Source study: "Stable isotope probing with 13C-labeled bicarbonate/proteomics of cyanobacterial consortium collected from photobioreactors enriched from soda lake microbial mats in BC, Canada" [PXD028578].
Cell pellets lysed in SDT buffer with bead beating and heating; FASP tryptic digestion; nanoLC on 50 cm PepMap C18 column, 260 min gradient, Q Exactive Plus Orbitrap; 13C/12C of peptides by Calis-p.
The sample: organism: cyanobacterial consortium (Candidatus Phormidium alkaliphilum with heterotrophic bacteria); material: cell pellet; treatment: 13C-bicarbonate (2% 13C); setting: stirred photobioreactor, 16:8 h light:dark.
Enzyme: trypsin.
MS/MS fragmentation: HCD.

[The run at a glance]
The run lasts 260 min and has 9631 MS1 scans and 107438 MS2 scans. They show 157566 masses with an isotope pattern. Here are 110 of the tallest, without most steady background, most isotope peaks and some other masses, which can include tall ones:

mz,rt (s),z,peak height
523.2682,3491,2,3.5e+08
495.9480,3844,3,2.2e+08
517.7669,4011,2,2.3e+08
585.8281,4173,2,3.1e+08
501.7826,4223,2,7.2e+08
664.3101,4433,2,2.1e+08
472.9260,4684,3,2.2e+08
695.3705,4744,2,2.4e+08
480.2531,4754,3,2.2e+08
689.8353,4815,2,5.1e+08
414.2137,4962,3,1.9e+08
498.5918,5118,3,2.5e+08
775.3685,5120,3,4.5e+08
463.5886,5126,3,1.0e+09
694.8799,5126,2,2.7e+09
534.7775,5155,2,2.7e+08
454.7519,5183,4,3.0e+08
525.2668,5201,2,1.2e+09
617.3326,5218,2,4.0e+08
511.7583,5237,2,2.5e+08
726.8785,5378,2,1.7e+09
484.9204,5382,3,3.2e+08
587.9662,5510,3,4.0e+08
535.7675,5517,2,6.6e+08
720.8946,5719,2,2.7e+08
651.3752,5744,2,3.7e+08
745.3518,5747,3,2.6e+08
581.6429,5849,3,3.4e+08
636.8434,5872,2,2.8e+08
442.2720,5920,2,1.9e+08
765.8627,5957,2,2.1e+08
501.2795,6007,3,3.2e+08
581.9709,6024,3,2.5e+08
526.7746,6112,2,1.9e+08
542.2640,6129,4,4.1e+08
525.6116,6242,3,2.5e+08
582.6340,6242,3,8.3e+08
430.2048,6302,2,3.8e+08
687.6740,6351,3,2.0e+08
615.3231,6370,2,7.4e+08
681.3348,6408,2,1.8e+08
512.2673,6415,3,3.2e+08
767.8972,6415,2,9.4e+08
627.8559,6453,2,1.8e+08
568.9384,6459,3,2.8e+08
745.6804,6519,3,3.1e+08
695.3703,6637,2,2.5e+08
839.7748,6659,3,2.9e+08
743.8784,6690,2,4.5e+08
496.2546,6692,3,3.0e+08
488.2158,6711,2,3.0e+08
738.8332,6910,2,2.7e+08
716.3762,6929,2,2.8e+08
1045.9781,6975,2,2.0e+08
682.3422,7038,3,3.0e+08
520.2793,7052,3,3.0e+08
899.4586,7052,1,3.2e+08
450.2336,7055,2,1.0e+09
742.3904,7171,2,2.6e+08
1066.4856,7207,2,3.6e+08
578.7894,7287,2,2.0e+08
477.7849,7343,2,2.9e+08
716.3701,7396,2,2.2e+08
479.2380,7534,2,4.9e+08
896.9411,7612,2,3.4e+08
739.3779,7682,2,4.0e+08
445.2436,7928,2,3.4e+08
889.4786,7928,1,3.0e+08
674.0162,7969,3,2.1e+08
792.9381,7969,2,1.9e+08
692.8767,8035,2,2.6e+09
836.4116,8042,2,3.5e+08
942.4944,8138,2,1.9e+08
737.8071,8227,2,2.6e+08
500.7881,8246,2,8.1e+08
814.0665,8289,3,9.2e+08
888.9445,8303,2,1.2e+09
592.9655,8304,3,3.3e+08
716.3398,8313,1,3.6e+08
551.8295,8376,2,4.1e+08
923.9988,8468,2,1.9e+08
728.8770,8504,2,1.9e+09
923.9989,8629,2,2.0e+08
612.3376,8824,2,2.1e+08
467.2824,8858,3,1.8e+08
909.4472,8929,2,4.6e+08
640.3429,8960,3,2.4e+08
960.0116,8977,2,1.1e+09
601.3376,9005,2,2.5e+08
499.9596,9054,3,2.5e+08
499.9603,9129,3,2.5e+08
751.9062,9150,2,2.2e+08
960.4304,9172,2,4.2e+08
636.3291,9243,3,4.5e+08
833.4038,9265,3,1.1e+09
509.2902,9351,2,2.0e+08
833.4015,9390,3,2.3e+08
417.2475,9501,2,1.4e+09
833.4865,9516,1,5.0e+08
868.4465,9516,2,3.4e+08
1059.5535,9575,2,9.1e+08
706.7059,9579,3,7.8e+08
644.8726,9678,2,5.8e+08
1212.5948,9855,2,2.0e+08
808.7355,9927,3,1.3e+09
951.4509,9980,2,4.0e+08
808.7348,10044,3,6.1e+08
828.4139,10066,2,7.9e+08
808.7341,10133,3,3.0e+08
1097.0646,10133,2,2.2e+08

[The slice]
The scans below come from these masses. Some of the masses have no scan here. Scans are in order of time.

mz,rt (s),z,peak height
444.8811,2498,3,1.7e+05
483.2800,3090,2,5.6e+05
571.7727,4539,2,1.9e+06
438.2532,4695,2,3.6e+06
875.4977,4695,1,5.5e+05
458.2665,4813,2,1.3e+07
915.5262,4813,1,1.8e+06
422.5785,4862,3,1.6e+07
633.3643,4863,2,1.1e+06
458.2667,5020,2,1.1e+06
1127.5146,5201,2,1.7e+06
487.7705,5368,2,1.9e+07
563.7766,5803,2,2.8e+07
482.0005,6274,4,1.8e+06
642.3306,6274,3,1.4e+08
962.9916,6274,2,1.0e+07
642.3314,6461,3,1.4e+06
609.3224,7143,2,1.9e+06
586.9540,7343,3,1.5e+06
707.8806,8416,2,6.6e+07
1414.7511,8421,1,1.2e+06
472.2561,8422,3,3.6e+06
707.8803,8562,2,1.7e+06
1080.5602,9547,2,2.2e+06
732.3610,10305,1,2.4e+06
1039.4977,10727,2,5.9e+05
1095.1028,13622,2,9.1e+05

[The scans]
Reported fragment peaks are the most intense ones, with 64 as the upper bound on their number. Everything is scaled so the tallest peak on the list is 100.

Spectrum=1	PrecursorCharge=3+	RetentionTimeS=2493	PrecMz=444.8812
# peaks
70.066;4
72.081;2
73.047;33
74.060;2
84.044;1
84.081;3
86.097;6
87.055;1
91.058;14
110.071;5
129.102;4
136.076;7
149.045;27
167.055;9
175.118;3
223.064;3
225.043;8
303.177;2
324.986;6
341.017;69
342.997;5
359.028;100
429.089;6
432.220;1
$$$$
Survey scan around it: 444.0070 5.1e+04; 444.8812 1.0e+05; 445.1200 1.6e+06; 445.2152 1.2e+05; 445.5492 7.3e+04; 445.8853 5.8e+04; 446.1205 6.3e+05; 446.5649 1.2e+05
Leading candidate: HGQSTYNLEQR [tentative, 55%]
Interpreted peaks:
mz,ion
175.118,y1
303.177,y2
432.220,y3
74.060,imm. T
84.044,imm. E-H2O
86.097,imm. L/I
87.055,imm. N
110.071,imm. H
136.076,imm. Y

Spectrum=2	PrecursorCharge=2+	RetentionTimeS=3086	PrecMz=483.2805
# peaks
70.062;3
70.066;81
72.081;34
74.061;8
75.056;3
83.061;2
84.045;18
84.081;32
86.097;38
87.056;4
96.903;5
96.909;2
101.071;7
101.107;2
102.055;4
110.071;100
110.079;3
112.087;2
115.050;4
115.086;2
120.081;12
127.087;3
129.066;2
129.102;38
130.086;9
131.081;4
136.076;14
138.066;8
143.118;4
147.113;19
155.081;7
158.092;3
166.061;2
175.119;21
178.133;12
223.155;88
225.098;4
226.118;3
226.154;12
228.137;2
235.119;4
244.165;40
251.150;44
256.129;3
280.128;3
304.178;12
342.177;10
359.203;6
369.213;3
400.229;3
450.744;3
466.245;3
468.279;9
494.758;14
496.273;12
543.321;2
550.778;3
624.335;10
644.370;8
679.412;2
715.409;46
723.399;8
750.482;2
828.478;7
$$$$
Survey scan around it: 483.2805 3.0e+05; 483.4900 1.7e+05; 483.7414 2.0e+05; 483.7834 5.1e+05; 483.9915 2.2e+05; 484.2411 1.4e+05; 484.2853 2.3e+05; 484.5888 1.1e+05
Leading candidate: HIATAIPSR [firm, 99%]
Interpreted peaks:
mz,ion
175.119,y1
359.203,y3
543.321,y5
644.370,y6
715.409,y7
251.150,b2
304.178,b6^2+
158.092,y1-NH3
342.177,y3-NH3
228.137,y4-NH3^2+
223.155,a2
369.213,int. AIPS
70.066,imm. P
74.061,imm. T
86.097,imm. L/I
110.071,imm. H
112.087,imm. R-NH3

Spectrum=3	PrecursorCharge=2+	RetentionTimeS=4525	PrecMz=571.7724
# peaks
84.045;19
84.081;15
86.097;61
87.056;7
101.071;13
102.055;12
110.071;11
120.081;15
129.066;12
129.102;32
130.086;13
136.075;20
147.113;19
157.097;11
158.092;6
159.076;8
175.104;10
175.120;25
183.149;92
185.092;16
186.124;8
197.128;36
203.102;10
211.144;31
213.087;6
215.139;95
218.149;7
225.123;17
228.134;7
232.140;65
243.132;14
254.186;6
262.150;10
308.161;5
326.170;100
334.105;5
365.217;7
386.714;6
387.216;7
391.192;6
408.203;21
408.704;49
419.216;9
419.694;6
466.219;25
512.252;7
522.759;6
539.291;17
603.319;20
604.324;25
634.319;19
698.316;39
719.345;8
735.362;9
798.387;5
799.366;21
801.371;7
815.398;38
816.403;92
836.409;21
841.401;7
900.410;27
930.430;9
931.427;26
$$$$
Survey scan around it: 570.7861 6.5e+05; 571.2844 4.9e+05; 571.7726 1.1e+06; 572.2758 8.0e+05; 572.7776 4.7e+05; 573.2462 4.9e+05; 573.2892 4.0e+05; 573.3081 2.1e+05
Leading candidate: EITTGEM(+15.99)FAK [firm, 99%]
Interpreted peaks:
mz,ion
147.113,y1
218.149,y2
365.217,y3
512.252,y4
698.316,y6
799.366,y7
900.410,y8
243.132,b2
129.102,y1-H2O
130.086,y1-NH3
634.319,y6-CH4SO
735.362,y7-CH4SO
836.409,y8-CH4SO
225.123,b2-H2O
326.170,b3-H2O
102.055,a1
215.139,a2
334.105,int. GEM(+15.99)
84.045,imm. E-H2O
84.081,imm. K-NH3
86.097,imm. L/I
120.081,imm. F

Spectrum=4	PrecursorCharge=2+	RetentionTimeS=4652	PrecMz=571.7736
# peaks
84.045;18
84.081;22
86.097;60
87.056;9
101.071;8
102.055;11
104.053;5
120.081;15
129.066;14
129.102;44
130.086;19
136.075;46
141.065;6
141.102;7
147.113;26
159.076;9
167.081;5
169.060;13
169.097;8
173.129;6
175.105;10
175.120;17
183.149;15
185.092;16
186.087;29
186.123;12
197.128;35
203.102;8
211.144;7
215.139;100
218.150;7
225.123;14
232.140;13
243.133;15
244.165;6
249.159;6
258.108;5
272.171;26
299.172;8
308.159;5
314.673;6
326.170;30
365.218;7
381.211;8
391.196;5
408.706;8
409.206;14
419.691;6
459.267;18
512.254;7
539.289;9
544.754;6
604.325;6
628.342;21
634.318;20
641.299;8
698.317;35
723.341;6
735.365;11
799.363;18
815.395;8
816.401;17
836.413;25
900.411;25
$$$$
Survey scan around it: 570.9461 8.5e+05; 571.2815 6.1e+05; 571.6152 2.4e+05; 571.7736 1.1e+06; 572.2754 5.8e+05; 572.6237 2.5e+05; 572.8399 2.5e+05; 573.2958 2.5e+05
The same precursor as scan 3, but 2 min later. Shared peaks include that scan's b2, y1, y2, y3, y4, y6, y7 and y8.
Leading candidate: EITTGEM(+15.99)FAK [firm, 99%]
Interpreted peaks:
mz,ion
147.113,y1
218.150,y2
365.218,y3
512.254,y4
641.299,y5
698.317,y6
799.363,y7
900.411,y8
243.133,b2
129.102,y1-H2O
130.086,y1-NH3
634.318,y6-CH4SO
735.365,y7-CH4SO
836.413,y8-CH4SO
225.123,b2-H2O
326.170,b3-H2O
102.055,a1
215.139,a2
84.045,imm. E-H2O
84.081,imm. K-NH3
86.097,imm. L/I
104.053,imm. M
120.081,imm. F

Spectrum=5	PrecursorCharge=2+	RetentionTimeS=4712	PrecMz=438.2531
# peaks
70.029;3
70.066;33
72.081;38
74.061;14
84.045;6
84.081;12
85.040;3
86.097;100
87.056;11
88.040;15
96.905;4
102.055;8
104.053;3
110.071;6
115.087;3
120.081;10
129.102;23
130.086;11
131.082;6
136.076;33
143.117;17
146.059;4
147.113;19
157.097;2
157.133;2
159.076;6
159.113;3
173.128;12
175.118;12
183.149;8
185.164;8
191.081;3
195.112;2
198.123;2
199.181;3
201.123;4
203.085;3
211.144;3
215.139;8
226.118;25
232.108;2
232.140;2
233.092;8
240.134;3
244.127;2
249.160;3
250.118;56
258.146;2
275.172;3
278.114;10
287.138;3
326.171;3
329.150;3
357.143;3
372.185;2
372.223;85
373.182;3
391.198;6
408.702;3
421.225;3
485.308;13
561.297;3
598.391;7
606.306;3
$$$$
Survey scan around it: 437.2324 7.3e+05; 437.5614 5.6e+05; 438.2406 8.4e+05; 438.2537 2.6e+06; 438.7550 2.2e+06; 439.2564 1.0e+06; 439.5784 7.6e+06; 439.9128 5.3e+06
Leading candidate: NYLIPQK [firm, 99%]
Interpreted peaks:
mz,ion
147.113,y1
275.172,y2
372.223,y3
485.308,y4
598.391,y5
278.114,b2
391.198,b3
129.102,y1-H2O
130.086,y1-NH3
258.146,y2-NH3
87.056,a1
250.118,a2
183.149,int. IP-CO
198.123,int. PQ-CO
211.144,int. IP
226.118,int. PQ
70.066,imm. P
84.045,imm. Q-NH3
84.081,imm. K-NH3
86.097,imm. L/I
136.076,imm. Y

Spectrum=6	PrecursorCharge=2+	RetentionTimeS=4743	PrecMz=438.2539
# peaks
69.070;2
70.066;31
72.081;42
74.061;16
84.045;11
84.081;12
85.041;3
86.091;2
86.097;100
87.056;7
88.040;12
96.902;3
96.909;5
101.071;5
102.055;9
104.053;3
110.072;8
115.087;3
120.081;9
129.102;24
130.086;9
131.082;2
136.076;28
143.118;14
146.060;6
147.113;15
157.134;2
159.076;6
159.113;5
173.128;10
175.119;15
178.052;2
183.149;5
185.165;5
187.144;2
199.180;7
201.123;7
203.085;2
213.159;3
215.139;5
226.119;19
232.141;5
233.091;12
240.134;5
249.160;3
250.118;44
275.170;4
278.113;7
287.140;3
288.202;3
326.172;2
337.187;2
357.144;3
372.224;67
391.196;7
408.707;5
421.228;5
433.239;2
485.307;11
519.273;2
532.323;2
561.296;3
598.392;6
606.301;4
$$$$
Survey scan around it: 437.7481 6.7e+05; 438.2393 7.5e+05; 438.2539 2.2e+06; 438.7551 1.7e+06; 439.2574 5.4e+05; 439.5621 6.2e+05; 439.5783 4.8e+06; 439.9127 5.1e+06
Same precursor as scan 5. Shared peaks include that scan's b2, b3, y1, y2, y3, y4 and y5.
Leading candidate: NYLIPQK [firm, 98%]
Interpreted peaks:
mz,ion
147.113,y1
275.170,y2
372.224,y3
485.307,y4
598.392,y5
278.113,b2
391.196,b3
129.102,y1-H2O
130.086,y1-NH3
87.056,a1
250.118,a2
226.119,int. PQ
70.066,imm. P
84.045,imm. Q-NH3
84.081,imm. K-NH3
86.097,imm. L/I
101.071,imm. Q
136.076,imm. Y

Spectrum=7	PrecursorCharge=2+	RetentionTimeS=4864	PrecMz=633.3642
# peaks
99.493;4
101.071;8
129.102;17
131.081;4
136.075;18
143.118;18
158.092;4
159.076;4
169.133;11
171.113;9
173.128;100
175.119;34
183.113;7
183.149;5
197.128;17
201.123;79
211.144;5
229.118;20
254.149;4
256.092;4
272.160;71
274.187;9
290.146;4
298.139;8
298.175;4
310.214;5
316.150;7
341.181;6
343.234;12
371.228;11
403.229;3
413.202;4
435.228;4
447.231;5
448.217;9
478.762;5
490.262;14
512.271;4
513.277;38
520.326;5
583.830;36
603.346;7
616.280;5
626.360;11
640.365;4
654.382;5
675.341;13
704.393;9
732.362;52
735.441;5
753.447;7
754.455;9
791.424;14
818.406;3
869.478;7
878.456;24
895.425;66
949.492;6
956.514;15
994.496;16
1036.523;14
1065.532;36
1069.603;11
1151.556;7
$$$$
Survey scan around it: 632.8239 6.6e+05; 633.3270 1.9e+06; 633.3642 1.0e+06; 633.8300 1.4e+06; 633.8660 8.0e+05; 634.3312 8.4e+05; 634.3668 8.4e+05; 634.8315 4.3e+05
Leading candidate: VPLSDKLPGSPR [firm, 99%]
Interpreted peaks:
mz,ion
175.119,y1
513.277,y5
626.360,y6
754.455,y7
869.478,y8
956.514,y9
478.762,y9^2+
1069.603,y10
583.830,y11^2+
197.128,b2
310.214,b3
512.271,b5
640.365,b6
753.447,b7
158.092,y1-NH3
735.441,b7-H2O
169.133,a2
298.139,int. LSD-H2O
298.175,int. PLS
316.150,int. LSD
413.202,int. PLSD
654.382,int. PLSDKL
Further peaks fit a co-eluting peptide: TVAVYGGQSIDR/2 at m/z 633.33, with b2 201.123, b3 272.160, y2 290.146, b4 371.228, y3 403.229, y4 490.262, y6 675.341, y7 732.362, y8 895.425, y9 994.496, y10 1065.532

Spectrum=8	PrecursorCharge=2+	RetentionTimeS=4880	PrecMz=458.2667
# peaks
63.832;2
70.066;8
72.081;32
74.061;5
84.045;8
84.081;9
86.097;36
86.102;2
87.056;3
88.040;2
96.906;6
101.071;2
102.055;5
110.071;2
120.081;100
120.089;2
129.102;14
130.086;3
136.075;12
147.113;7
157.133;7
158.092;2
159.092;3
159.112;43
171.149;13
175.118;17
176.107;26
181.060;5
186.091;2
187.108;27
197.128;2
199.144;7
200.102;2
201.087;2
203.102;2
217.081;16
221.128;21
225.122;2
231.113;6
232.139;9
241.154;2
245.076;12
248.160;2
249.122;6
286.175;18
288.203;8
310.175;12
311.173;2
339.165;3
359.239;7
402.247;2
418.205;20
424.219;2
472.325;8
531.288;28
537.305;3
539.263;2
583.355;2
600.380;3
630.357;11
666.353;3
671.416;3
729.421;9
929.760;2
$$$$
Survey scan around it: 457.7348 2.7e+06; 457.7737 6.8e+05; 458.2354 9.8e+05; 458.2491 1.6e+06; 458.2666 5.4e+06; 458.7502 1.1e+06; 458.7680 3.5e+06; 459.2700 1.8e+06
Leading candidate: SVVVLGEGR [firm, 99%]
Interpreted peaks:
mz,ion
175.118,y1
232.139,y2
418.205,y4
531.288,y5
630.357,y6
729.421,y7
187.108,b2
286.175,b3
158.092,y1-NH3
159.112,a2
72.081,imm. V
84.045,imm. E-H2O
86.097,imm. L/I
102.055,imm. E

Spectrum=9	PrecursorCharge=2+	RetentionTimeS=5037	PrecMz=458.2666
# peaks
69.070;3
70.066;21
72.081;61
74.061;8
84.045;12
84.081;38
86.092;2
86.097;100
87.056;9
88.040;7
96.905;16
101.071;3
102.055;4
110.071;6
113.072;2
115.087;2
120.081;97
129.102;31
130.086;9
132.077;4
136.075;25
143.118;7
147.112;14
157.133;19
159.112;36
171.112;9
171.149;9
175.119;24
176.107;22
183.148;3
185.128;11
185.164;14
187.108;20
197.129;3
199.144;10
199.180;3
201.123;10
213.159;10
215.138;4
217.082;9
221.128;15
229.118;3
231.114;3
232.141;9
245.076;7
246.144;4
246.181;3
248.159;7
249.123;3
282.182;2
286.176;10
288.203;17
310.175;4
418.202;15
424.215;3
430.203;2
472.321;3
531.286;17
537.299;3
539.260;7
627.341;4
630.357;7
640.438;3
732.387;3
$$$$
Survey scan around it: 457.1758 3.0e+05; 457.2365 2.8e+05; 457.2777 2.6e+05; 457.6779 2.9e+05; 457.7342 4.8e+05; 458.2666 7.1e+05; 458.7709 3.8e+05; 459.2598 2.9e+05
Same precursor as scan 8, but 3 min later. The peaks in common include scan 8's b2, b3, y1, y2, y4, y5 and y6.
Leading candidate: SVVVLGEGR [firm, 99%]
Interpreted peaks:
mz,ion
175.119,y1
232.141,y2
418.202,y4
531.286,y5
630.357,y6
187.108,b2
286.176,b3
159.112,a2
72.081,imm. V
84.045,imm. E-H2O
86.097,imm. L/I
102.055,imm. E

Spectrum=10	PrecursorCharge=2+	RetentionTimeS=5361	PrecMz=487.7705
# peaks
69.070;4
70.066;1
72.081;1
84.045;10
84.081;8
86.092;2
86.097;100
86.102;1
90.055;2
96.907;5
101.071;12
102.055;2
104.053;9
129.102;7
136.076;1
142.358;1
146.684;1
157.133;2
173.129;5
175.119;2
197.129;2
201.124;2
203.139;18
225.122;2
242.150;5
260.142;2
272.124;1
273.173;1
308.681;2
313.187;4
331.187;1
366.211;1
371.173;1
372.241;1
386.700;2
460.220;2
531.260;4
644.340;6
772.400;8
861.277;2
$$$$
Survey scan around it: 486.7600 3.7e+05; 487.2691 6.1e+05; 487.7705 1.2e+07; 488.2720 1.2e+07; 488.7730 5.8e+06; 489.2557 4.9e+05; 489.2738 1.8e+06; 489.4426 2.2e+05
Leading candidate: MKEAALQIA [firm, 99%]
Interpreted peaks:
mz,ion
90.055,y1
203.139,y2
260.142,b2
460.220,b4
531.260,b5
644.340,b6
772.400,b7
386.700,b7^2+
313.187,y3-H2O
371.173,b3-H2O
242.150,int. LQ
272.124,int. EAA
84.045,imm. E-H2O
84.081,imm. K-NH3
86.097,imm. L/I
101.071,imm. Q
102.055,imm. E
104.053,imm. M

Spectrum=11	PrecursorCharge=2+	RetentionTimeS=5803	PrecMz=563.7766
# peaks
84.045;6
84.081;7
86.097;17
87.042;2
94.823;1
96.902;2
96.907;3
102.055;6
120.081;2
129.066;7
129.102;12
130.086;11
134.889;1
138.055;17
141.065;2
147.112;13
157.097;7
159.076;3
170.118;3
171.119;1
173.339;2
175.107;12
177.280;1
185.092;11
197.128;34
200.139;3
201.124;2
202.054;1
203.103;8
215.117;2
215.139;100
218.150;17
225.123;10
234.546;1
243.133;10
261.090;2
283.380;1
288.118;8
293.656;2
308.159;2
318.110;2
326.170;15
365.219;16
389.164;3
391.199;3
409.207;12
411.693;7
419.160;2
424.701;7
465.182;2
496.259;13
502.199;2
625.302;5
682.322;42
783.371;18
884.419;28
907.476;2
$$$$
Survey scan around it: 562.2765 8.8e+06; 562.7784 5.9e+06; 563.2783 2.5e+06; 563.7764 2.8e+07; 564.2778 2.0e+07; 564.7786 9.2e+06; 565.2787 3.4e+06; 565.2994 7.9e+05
Compared with scan 3, this peptide measures about 15.99 Da lighter. Shared peaks include that scan's b2, y1, y2 and y3. Moved by the same mass: that scan's y4 to 496.259, y6 to 682.322, y7 to 783.371, y8 to 884.419.
Leading candidate: EITTGEMFAK [firm, 99%]
Interpreted peaks:
mz,ion
147.112,y1
218.150,y2
365.219,y3
496.259,y4
625.302,y5
682.322,y6
783.371,y7
884.419,y8
243.133,b2
129.102,y1-H2O
130.086,y1-NH3
200.139,y2-H2O
201.124,y2-NH3
225.123,b2-H2O
326.170,b3-H2O
102.055,a1
215.139,a2
141.065,int. TG-H2O
159.076,int. TG
175.107,int. TT-CO
185.092,int. TT-H2O
203.103,int. TT
261.090,int. EM
288.118,int. TGE
318.110,int. GEM
389.164,int. TTGE
419.160,int. TGEM
465.182,int. GEMF
84.045,imm. E-H2O
84.081,imm. K-NH3
86.097,imm. L/I
120.081,imm. F

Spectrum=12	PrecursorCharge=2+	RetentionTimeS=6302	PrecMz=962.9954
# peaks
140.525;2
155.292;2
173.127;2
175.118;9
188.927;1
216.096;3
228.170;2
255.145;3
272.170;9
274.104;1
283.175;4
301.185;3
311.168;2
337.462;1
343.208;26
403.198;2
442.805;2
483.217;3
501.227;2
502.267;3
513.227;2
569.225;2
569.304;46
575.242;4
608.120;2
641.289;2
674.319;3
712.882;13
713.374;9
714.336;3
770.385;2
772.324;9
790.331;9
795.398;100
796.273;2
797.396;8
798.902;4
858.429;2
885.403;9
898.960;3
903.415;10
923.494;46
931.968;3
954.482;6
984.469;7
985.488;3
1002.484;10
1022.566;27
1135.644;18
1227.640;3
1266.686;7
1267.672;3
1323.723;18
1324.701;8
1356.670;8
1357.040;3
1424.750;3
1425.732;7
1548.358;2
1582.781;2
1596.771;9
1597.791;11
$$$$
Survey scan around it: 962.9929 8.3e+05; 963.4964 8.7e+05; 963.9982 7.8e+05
Leading candidate: GSIGDRGM(+15.99)LVKPEPEAPR [firm, 99%]
Interpreted peaks:
mz,ion
175.118,y1
272.170,y2
343.208,y3
569.304,y5
795.398,y7
923.494,y8
1022.566,y9
1135.644,y10
1227.640,b12
1356.670,b13
1582.781,b15
255.145,y2-NH3
797.396,y14-NH3^2+
985.488,b10-NH3
954.482,precursor-NH3^2+
228.170,int. VK

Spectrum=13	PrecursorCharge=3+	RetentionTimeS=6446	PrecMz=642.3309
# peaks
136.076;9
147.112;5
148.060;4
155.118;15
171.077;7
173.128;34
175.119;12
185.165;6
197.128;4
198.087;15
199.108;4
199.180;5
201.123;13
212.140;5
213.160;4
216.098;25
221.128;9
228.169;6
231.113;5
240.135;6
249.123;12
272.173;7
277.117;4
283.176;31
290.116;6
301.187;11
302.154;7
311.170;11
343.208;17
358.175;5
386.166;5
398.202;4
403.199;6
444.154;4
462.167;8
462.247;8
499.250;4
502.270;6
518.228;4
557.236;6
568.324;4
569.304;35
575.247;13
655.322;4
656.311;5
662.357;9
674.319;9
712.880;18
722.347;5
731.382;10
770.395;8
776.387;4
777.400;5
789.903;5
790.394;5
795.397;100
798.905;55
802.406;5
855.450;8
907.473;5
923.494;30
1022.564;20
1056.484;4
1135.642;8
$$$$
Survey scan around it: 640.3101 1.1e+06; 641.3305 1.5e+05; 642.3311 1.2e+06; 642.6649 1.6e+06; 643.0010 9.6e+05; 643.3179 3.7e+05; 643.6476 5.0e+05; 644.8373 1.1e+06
Same neutral mass as scan 12, in a different charge state, but 2 min later. Recurring here: that scan's y1, y2, y3, y5, y7, y8, y9 and y10.
Leading candidate: GSIGDRGM(+15.99)LVKPEPEAPR [good, 90%]
Interpreted peaks:
mz,ion
175.119,y1
272.173,y2
343.208,y3
569.304,y5
795.397,y7
398.202,y7^2+
923.494,y8
462.247,y8^2+
1022.564,y9
1135.642,y10
568.324,y10^2+
240.135,b3-H2O

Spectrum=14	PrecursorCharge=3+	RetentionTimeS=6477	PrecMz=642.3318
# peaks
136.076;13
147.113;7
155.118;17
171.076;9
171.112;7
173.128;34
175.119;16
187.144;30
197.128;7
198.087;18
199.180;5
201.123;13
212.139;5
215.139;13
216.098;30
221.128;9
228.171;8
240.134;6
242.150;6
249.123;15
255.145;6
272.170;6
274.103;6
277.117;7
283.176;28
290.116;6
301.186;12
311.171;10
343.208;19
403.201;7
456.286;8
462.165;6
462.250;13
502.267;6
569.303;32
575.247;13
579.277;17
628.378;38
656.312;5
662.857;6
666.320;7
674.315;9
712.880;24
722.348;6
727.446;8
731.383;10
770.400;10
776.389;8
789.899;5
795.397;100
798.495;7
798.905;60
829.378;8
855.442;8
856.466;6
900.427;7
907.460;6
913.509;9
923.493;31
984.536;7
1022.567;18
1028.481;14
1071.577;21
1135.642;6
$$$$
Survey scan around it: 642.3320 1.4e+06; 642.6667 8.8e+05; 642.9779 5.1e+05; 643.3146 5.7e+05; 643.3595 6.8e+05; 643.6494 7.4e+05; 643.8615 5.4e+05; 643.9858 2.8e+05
The same neutral mass as scan 12, in a different charge state, but 3 min later. Shared peaks include scan 12's y1, y2, y3, y5, y7, y8, y9 and y10.
Leading candidate: GSIGDRGM(+15.99)LVKPEPEAPR [good, 90%]
Interpreted peaks:
mz,ion
175.119,y1
272.170,y2
343.208,y3
569.303,y5
795.397,y7
923.493,y8
462.250,y8^2+
1022.567,y9
1135.642,y10
255.145,y2-NH3
240.134,b3-H2O

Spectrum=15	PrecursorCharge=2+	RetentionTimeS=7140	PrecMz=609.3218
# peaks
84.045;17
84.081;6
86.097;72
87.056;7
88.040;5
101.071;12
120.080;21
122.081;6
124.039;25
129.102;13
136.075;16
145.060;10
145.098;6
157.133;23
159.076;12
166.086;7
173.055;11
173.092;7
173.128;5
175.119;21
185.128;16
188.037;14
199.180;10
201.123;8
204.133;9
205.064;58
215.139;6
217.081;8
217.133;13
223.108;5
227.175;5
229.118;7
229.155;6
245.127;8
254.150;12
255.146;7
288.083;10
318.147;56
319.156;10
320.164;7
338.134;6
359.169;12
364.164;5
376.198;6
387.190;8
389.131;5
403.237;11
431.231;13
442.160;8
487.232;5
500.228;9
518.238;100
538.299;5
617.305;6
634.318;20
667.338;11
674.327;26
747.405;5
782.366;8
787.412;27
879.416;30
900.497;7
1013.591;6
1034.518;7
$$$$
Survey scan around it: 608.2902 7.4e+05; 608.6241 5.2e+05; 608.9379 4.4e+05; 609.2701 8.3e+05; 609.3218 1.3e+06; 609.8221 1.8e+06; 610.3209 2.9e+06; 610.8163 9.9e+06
Leading candidate: GM(+15.99)LILGVPGC(+57.02)GK [firm, 99%]
Interpreted peaks:
mz,ion
204.133,y2
364.164,y3
518.238,y5
617.305,y6
674.327,y7
787.412,y8
900.497,y9
205.064,b2
318.147,b3
431.231,b4
129.102,y1-H2O
254.150,b3-CH4SO
403.237,a4
199.180,int. LI-CO
227.175,int. LI
84.081,imm. K-NH3
86.097,imm. L/I

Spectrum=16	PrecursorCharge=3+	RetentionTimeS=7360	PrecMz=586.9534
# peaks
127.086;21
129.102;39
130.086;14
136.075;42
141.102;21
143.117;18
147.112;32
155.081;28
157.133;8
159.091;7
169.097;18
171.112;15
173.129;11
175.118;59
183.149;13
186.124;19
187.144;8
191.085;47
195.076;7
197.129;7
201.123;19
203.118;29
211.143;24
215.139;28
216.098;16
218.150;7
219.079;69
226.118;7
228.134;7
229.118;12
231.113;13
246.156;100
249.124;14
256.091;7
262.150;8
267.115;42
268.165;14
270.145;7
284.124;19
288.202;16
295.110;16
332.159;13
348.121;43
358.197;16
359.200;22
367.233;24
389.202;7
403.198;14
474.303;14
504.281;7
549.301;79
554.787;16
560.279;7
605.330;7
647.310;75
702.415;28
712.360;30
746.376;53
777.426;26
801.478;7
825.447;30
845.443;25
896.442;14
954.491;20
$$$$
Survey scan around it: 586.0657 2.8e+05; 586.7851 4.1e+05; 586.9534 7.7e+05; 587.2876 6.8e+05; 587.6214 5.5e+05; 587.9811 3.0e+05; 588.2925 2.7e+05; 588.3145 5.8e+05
Leading candidate: no confident match

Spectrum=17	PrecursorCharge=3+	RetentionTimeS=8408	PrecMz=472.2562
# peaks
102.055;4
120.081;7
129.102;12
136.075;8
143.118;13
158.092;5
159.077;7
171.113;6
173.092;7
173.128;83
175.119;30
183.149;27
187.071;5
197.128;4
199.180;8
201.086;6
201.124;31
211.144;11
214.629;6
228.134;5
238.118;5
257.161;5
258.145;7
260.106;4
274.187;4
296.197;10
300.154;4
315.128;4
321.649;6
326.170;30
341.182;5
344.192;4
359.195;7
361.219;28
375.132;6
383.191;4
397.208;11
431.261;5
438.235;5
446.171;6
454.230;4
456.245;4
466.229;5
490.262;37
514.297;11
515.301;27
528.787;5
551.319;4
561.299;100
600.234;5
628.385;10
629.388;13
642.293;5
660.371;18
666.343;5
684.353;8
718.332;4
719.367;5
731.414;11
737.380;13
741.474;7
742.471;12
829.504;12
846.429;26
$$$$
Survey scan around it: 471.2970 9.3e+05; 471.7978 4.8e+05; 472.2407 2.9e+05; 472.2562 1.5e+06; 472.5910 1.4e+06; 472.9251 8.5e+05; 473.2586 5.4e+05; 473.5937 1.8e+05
Leading candidate: SLGTPIDAVAESVR [firm, 99%]
Interpreted peaks:
mz,ion
175.119,y1
274.187,y2
361.219,y3
490.262,y4
561.299,y5
660.371,y6
846.429,y8
528.787,y10^2+
201.124,b2
258.145,b3
359.195,b4
456.245,b5
684.353,b7
158.092,y1-NH3
257.161,y2-NH3
344.192,y3-NH3
341.182,b4-H2O
438.235,b5-H2O
551.319,b6-H2O
666.343,b7-H2O
737.380,b8-H2O
173.128,a2
143.118,int. LG-CO
159.077,int. GT
171.113,int. LG
173.092,int. AE-CO
183.149,int. PI-CO
187.071,int. DA
201.086,int. AE
211.144,int. PI
300.154,int. IDA
326.170,int. PID
397.208,int. PIDA
102.055,imm. E

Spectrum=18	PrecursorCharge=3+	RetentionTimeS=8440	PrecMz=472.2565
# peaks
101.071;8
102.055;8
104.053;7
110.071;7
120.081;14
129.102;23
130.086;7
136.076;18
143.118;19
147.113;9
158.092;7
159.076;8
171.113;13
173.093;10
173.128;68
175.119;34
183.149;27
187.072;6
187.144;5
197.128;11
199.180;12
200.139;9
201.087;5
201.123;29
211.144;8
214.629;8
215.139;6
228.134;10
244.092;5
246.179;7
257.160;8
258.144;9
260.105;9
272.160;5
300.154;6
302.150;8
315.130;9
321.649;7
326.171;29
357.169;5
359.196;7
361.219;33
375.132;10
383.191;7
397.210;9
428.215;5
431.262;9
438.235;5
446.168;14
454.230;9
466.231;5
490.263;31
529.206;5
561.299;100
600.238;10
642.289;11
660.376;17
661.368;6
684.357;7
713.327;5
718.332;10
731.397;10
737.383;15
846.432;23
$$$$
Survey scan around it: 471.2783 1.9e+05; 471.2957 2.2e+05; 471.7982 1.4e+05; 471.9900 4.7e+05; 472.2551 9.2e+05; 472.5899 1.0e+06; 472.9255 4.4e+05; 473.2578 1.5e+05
Same precursor as scan 17. Shared peaks include scan 17's b3, b4, b7, y1, y3, y4, y5 and y8.
Leading candidate: SLGTPIDAVAESVR [firm, 99%]
Interpreted peaks:
mz,ion
175.119,y1
361.219,y3
490.263,y4
561.299,y5
731.397,y7
846.432,y8
201.123,b2
258.144,b3
359.196,b4
684.357,b7
158.092,y1-NH3
257.160,y2-NH3
438.235,b5-H2O
737.383,b8-H2O
173.128,a2
143.118,int. LG-CO
159.076,int. GT
171.113,int. LG
173.093,int. AE-CO
183.149,int. PI-CO
187.072,int. DA
201.087,int. AE
211.144,int. PI
272.160,int. LGT
300.154,int. IDA
326.171,int. PID
397.210,int. PIDA
102.055,imm. E

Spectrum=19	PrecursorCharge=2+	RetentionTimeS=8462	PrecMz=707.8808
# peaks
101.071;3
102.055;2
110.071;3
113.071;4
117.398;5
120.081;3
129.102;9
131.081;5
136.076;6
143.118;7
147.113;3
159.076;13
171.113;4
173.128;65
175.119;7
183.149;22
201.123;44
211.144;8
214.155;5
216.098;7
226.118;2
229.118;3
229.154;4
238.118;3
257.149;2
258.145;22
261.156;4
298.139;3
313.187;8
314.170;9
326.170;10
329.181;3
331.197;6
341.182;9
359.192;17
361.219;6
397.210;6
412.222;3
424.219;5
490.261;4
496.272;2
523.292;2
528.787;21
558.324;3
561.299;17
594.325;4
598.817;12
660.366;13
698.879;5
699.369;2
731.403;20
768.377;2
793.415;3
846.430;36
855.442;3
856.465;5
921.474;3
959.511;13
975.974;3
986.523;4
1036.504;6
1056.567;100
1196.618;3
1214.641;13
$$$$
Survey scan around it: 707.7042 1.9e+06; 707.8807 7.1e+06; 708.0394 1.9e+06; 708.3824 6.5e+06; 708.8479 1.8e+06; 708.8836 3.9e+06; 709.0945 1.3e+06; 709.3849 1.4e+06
The same neutral mass as scan 17, at another charge. The peaks in common include that scan's b4, y1, y3, y4, y5, y6, y8 and y10^2+.
Leading candidate: SLGTPIDAVAESVR [firm, 99%]
Interpreted peaks:
mz,ion
175.119,y1
361.219,y3
490.261,y4
561.299,y5
660.366,y6
731.403,y7
846.430,y8
959.511,y9
1056.567,y10
528.787,y10^2+
1214.641,y12
201.123,b2
258.145,b3
359.192,b4
1196.618,y12-H2O
598.817,y12-H2O^2+
341.182,b4-H2O
173.128,a2
331.197,a4
698.879,precursor-H2O^2+
699.369,precursor-NH3^2+
131.081,int. GT-CO
143.118,int. LG-CO
159.076,int. GT
171.113,int. LG
183.149,int. PI-CO
211.144,int. PI
229.118,int. ID
326.170,int. PID
397.210,int. PIDA
102.055,imm. E

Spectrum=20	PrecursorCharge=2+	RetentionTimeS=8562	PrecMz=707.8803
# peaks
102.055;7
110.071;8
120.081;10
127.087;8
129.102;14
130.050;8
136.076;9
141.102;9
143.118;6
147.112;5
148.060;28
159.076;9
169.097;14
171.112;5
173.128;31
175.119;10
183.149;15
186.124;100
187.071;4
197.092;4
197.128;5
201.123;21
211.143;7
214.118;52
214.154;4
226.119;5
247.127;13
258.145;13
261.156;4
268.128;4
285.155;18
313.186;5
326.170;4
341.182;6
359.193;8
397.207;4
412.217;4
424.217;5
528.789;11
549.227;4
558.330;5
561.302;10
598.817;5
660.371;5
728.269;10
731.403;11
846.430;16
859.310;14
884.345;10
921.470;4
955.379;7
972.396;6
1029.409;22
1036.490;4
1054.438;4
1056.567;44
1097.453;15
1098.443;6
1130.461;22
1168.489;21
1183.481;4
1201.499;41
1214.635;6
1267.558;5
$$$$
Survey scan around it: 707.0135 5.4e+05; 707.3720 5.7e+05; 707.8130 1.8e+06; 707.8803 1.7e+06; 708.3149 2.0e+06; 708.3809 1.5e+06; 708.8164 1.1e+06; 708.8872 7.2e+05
The same neutral mass as scan 17, at another charge, but 3 min later. Shared peaks include that scan's b2, b3, b4, y1, y5, y6, y8 and y10^2+.
Leading candidate: SLGTPIDAVAESVR [firm, 99%]
Interpreted peaks:
mz,ion
175.119,y1
561.302,y5
660.371,y6
731.403,y7
846.430,y8
1056.567,y10
528.789,y10^2+
1214.635,y12
201.123,b2
258.145,b3
359.193,b4
598.817,y12-H2O^2+
341.182,b4-H2O
173.128,a2
326.170,int. PID
397.207,int. PIDA
102.055,imm. E

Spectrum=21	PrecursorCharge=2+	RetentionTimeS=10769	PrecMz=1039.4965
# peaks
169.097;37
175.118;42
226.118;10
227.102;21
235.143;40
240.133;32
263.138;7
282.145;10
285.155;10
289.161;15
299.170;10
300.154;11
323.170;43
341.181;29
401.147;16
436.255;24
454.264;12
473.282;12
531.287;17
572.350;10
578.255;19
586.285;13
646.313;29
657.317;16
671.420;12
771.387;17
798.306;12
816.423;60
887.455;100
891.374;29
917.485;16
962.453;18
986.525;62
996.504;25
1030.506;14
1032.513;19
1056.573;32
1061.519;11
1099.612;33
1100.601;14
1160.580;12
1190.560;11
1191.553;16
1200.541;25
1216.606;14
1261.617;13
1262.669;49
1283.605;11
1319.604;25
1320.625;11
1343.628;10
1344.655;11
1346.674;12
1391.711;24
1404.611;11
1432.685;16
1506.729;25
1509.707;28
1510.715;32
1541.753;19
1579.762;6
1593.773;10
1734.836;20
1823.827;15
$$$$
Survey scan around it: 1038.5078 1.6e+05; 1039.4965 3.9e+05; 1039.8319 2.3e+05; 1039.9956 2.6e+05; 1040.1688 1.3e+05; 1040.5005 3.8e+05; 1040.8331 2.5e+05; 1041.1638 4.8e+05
Leading candidate: QAVEAFIEEVSQQSEIDR [good, 90%]
Interpreted peaks:
mz,ion
175.118,y1
962.453,y8
1061.519,y9
1190.560,y10
1319.604,y11
1432.685,y12
1579.762,y13
299.170,b3
646.313,b6
282.145,b3-NH3
1030.506,precursor-H2O^2+
1191.553,y10 13C

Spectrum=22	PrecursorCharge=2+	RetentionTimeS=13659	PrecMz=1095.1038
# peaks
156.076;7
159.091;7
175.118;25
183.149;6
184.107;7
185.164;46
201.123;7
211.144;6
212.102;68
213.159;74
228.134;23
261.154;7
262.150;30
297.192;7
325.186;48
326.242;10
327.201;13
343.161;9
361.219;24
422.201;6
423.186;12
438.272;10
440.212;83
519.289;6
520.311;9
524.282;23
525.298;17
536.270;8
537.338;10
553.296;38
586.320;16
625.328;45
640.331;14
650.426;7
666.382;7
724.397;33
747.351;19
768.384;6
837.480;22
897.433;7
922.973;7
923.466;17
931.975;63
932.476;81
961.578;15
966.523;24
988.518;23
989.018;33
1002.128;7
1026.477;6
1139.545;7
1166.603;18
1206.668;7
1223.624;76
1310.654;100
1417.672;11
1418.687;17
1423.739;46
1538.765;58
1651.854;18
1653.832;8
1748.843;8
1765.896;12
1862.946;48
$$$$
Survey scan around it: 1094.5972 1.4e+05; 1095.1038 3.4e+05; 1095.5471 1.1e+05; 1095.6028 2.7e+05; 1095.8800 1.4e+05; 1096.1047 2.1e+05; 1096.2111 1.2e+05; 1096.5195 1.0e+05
Leading candidate: no reliable match

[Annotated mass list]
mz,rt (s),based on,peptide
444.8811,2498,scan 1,HGQSTYNLEQR (uncertain)
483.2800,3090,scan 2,HIATAIPSR
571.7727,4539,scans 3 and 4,EITTGEM(+15.99)FAK
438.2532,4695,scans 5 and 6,NYLIPQK
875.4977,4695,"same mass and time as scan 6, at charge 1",NYLIPQK
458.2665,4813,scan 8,SVVVLGEGR
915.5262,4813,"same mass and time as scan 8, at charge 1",SVVVLGEGR
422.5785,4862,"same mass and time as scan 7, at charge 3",VPLSDKLPGSPR
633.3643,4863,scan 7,VPLSDKLPGSPR
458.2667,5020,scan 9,SVVVLGEGR
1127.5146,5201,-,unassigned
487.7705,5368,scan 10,MKEAALQIA
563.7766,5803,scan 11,EITTGEMFAK
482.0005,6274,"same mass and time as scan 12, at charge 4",GSIGDRGM(+15.99)LVKPEPEAPR
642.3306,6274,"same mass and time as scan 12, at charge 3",GSIGDRGM(+15.99)LVKPEPEAPR
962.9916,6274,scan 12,GSIGDRGM(+15.99)LVKPEPEAPR
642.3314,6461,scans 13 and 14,GSIGDRGM(+15.99)LVKPEPEAPR
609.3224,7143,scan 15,GM(+15.99)LILGVPGC(+57.02)GK
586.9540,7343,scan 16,unassigned
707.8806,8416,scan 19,SLGTPIDAVAESVR
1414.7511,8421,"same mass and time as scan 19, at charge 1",SLGTPIDAVAESVR
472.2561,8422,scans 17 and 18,SLGTPIDAVAESVR
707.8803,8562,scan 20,SLGTPIDAVAESVR
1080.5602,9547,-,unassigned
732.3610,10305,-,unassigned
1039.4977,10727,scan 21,QAVEAFIEEVSQQSEIDR
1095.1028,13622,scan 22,unassigned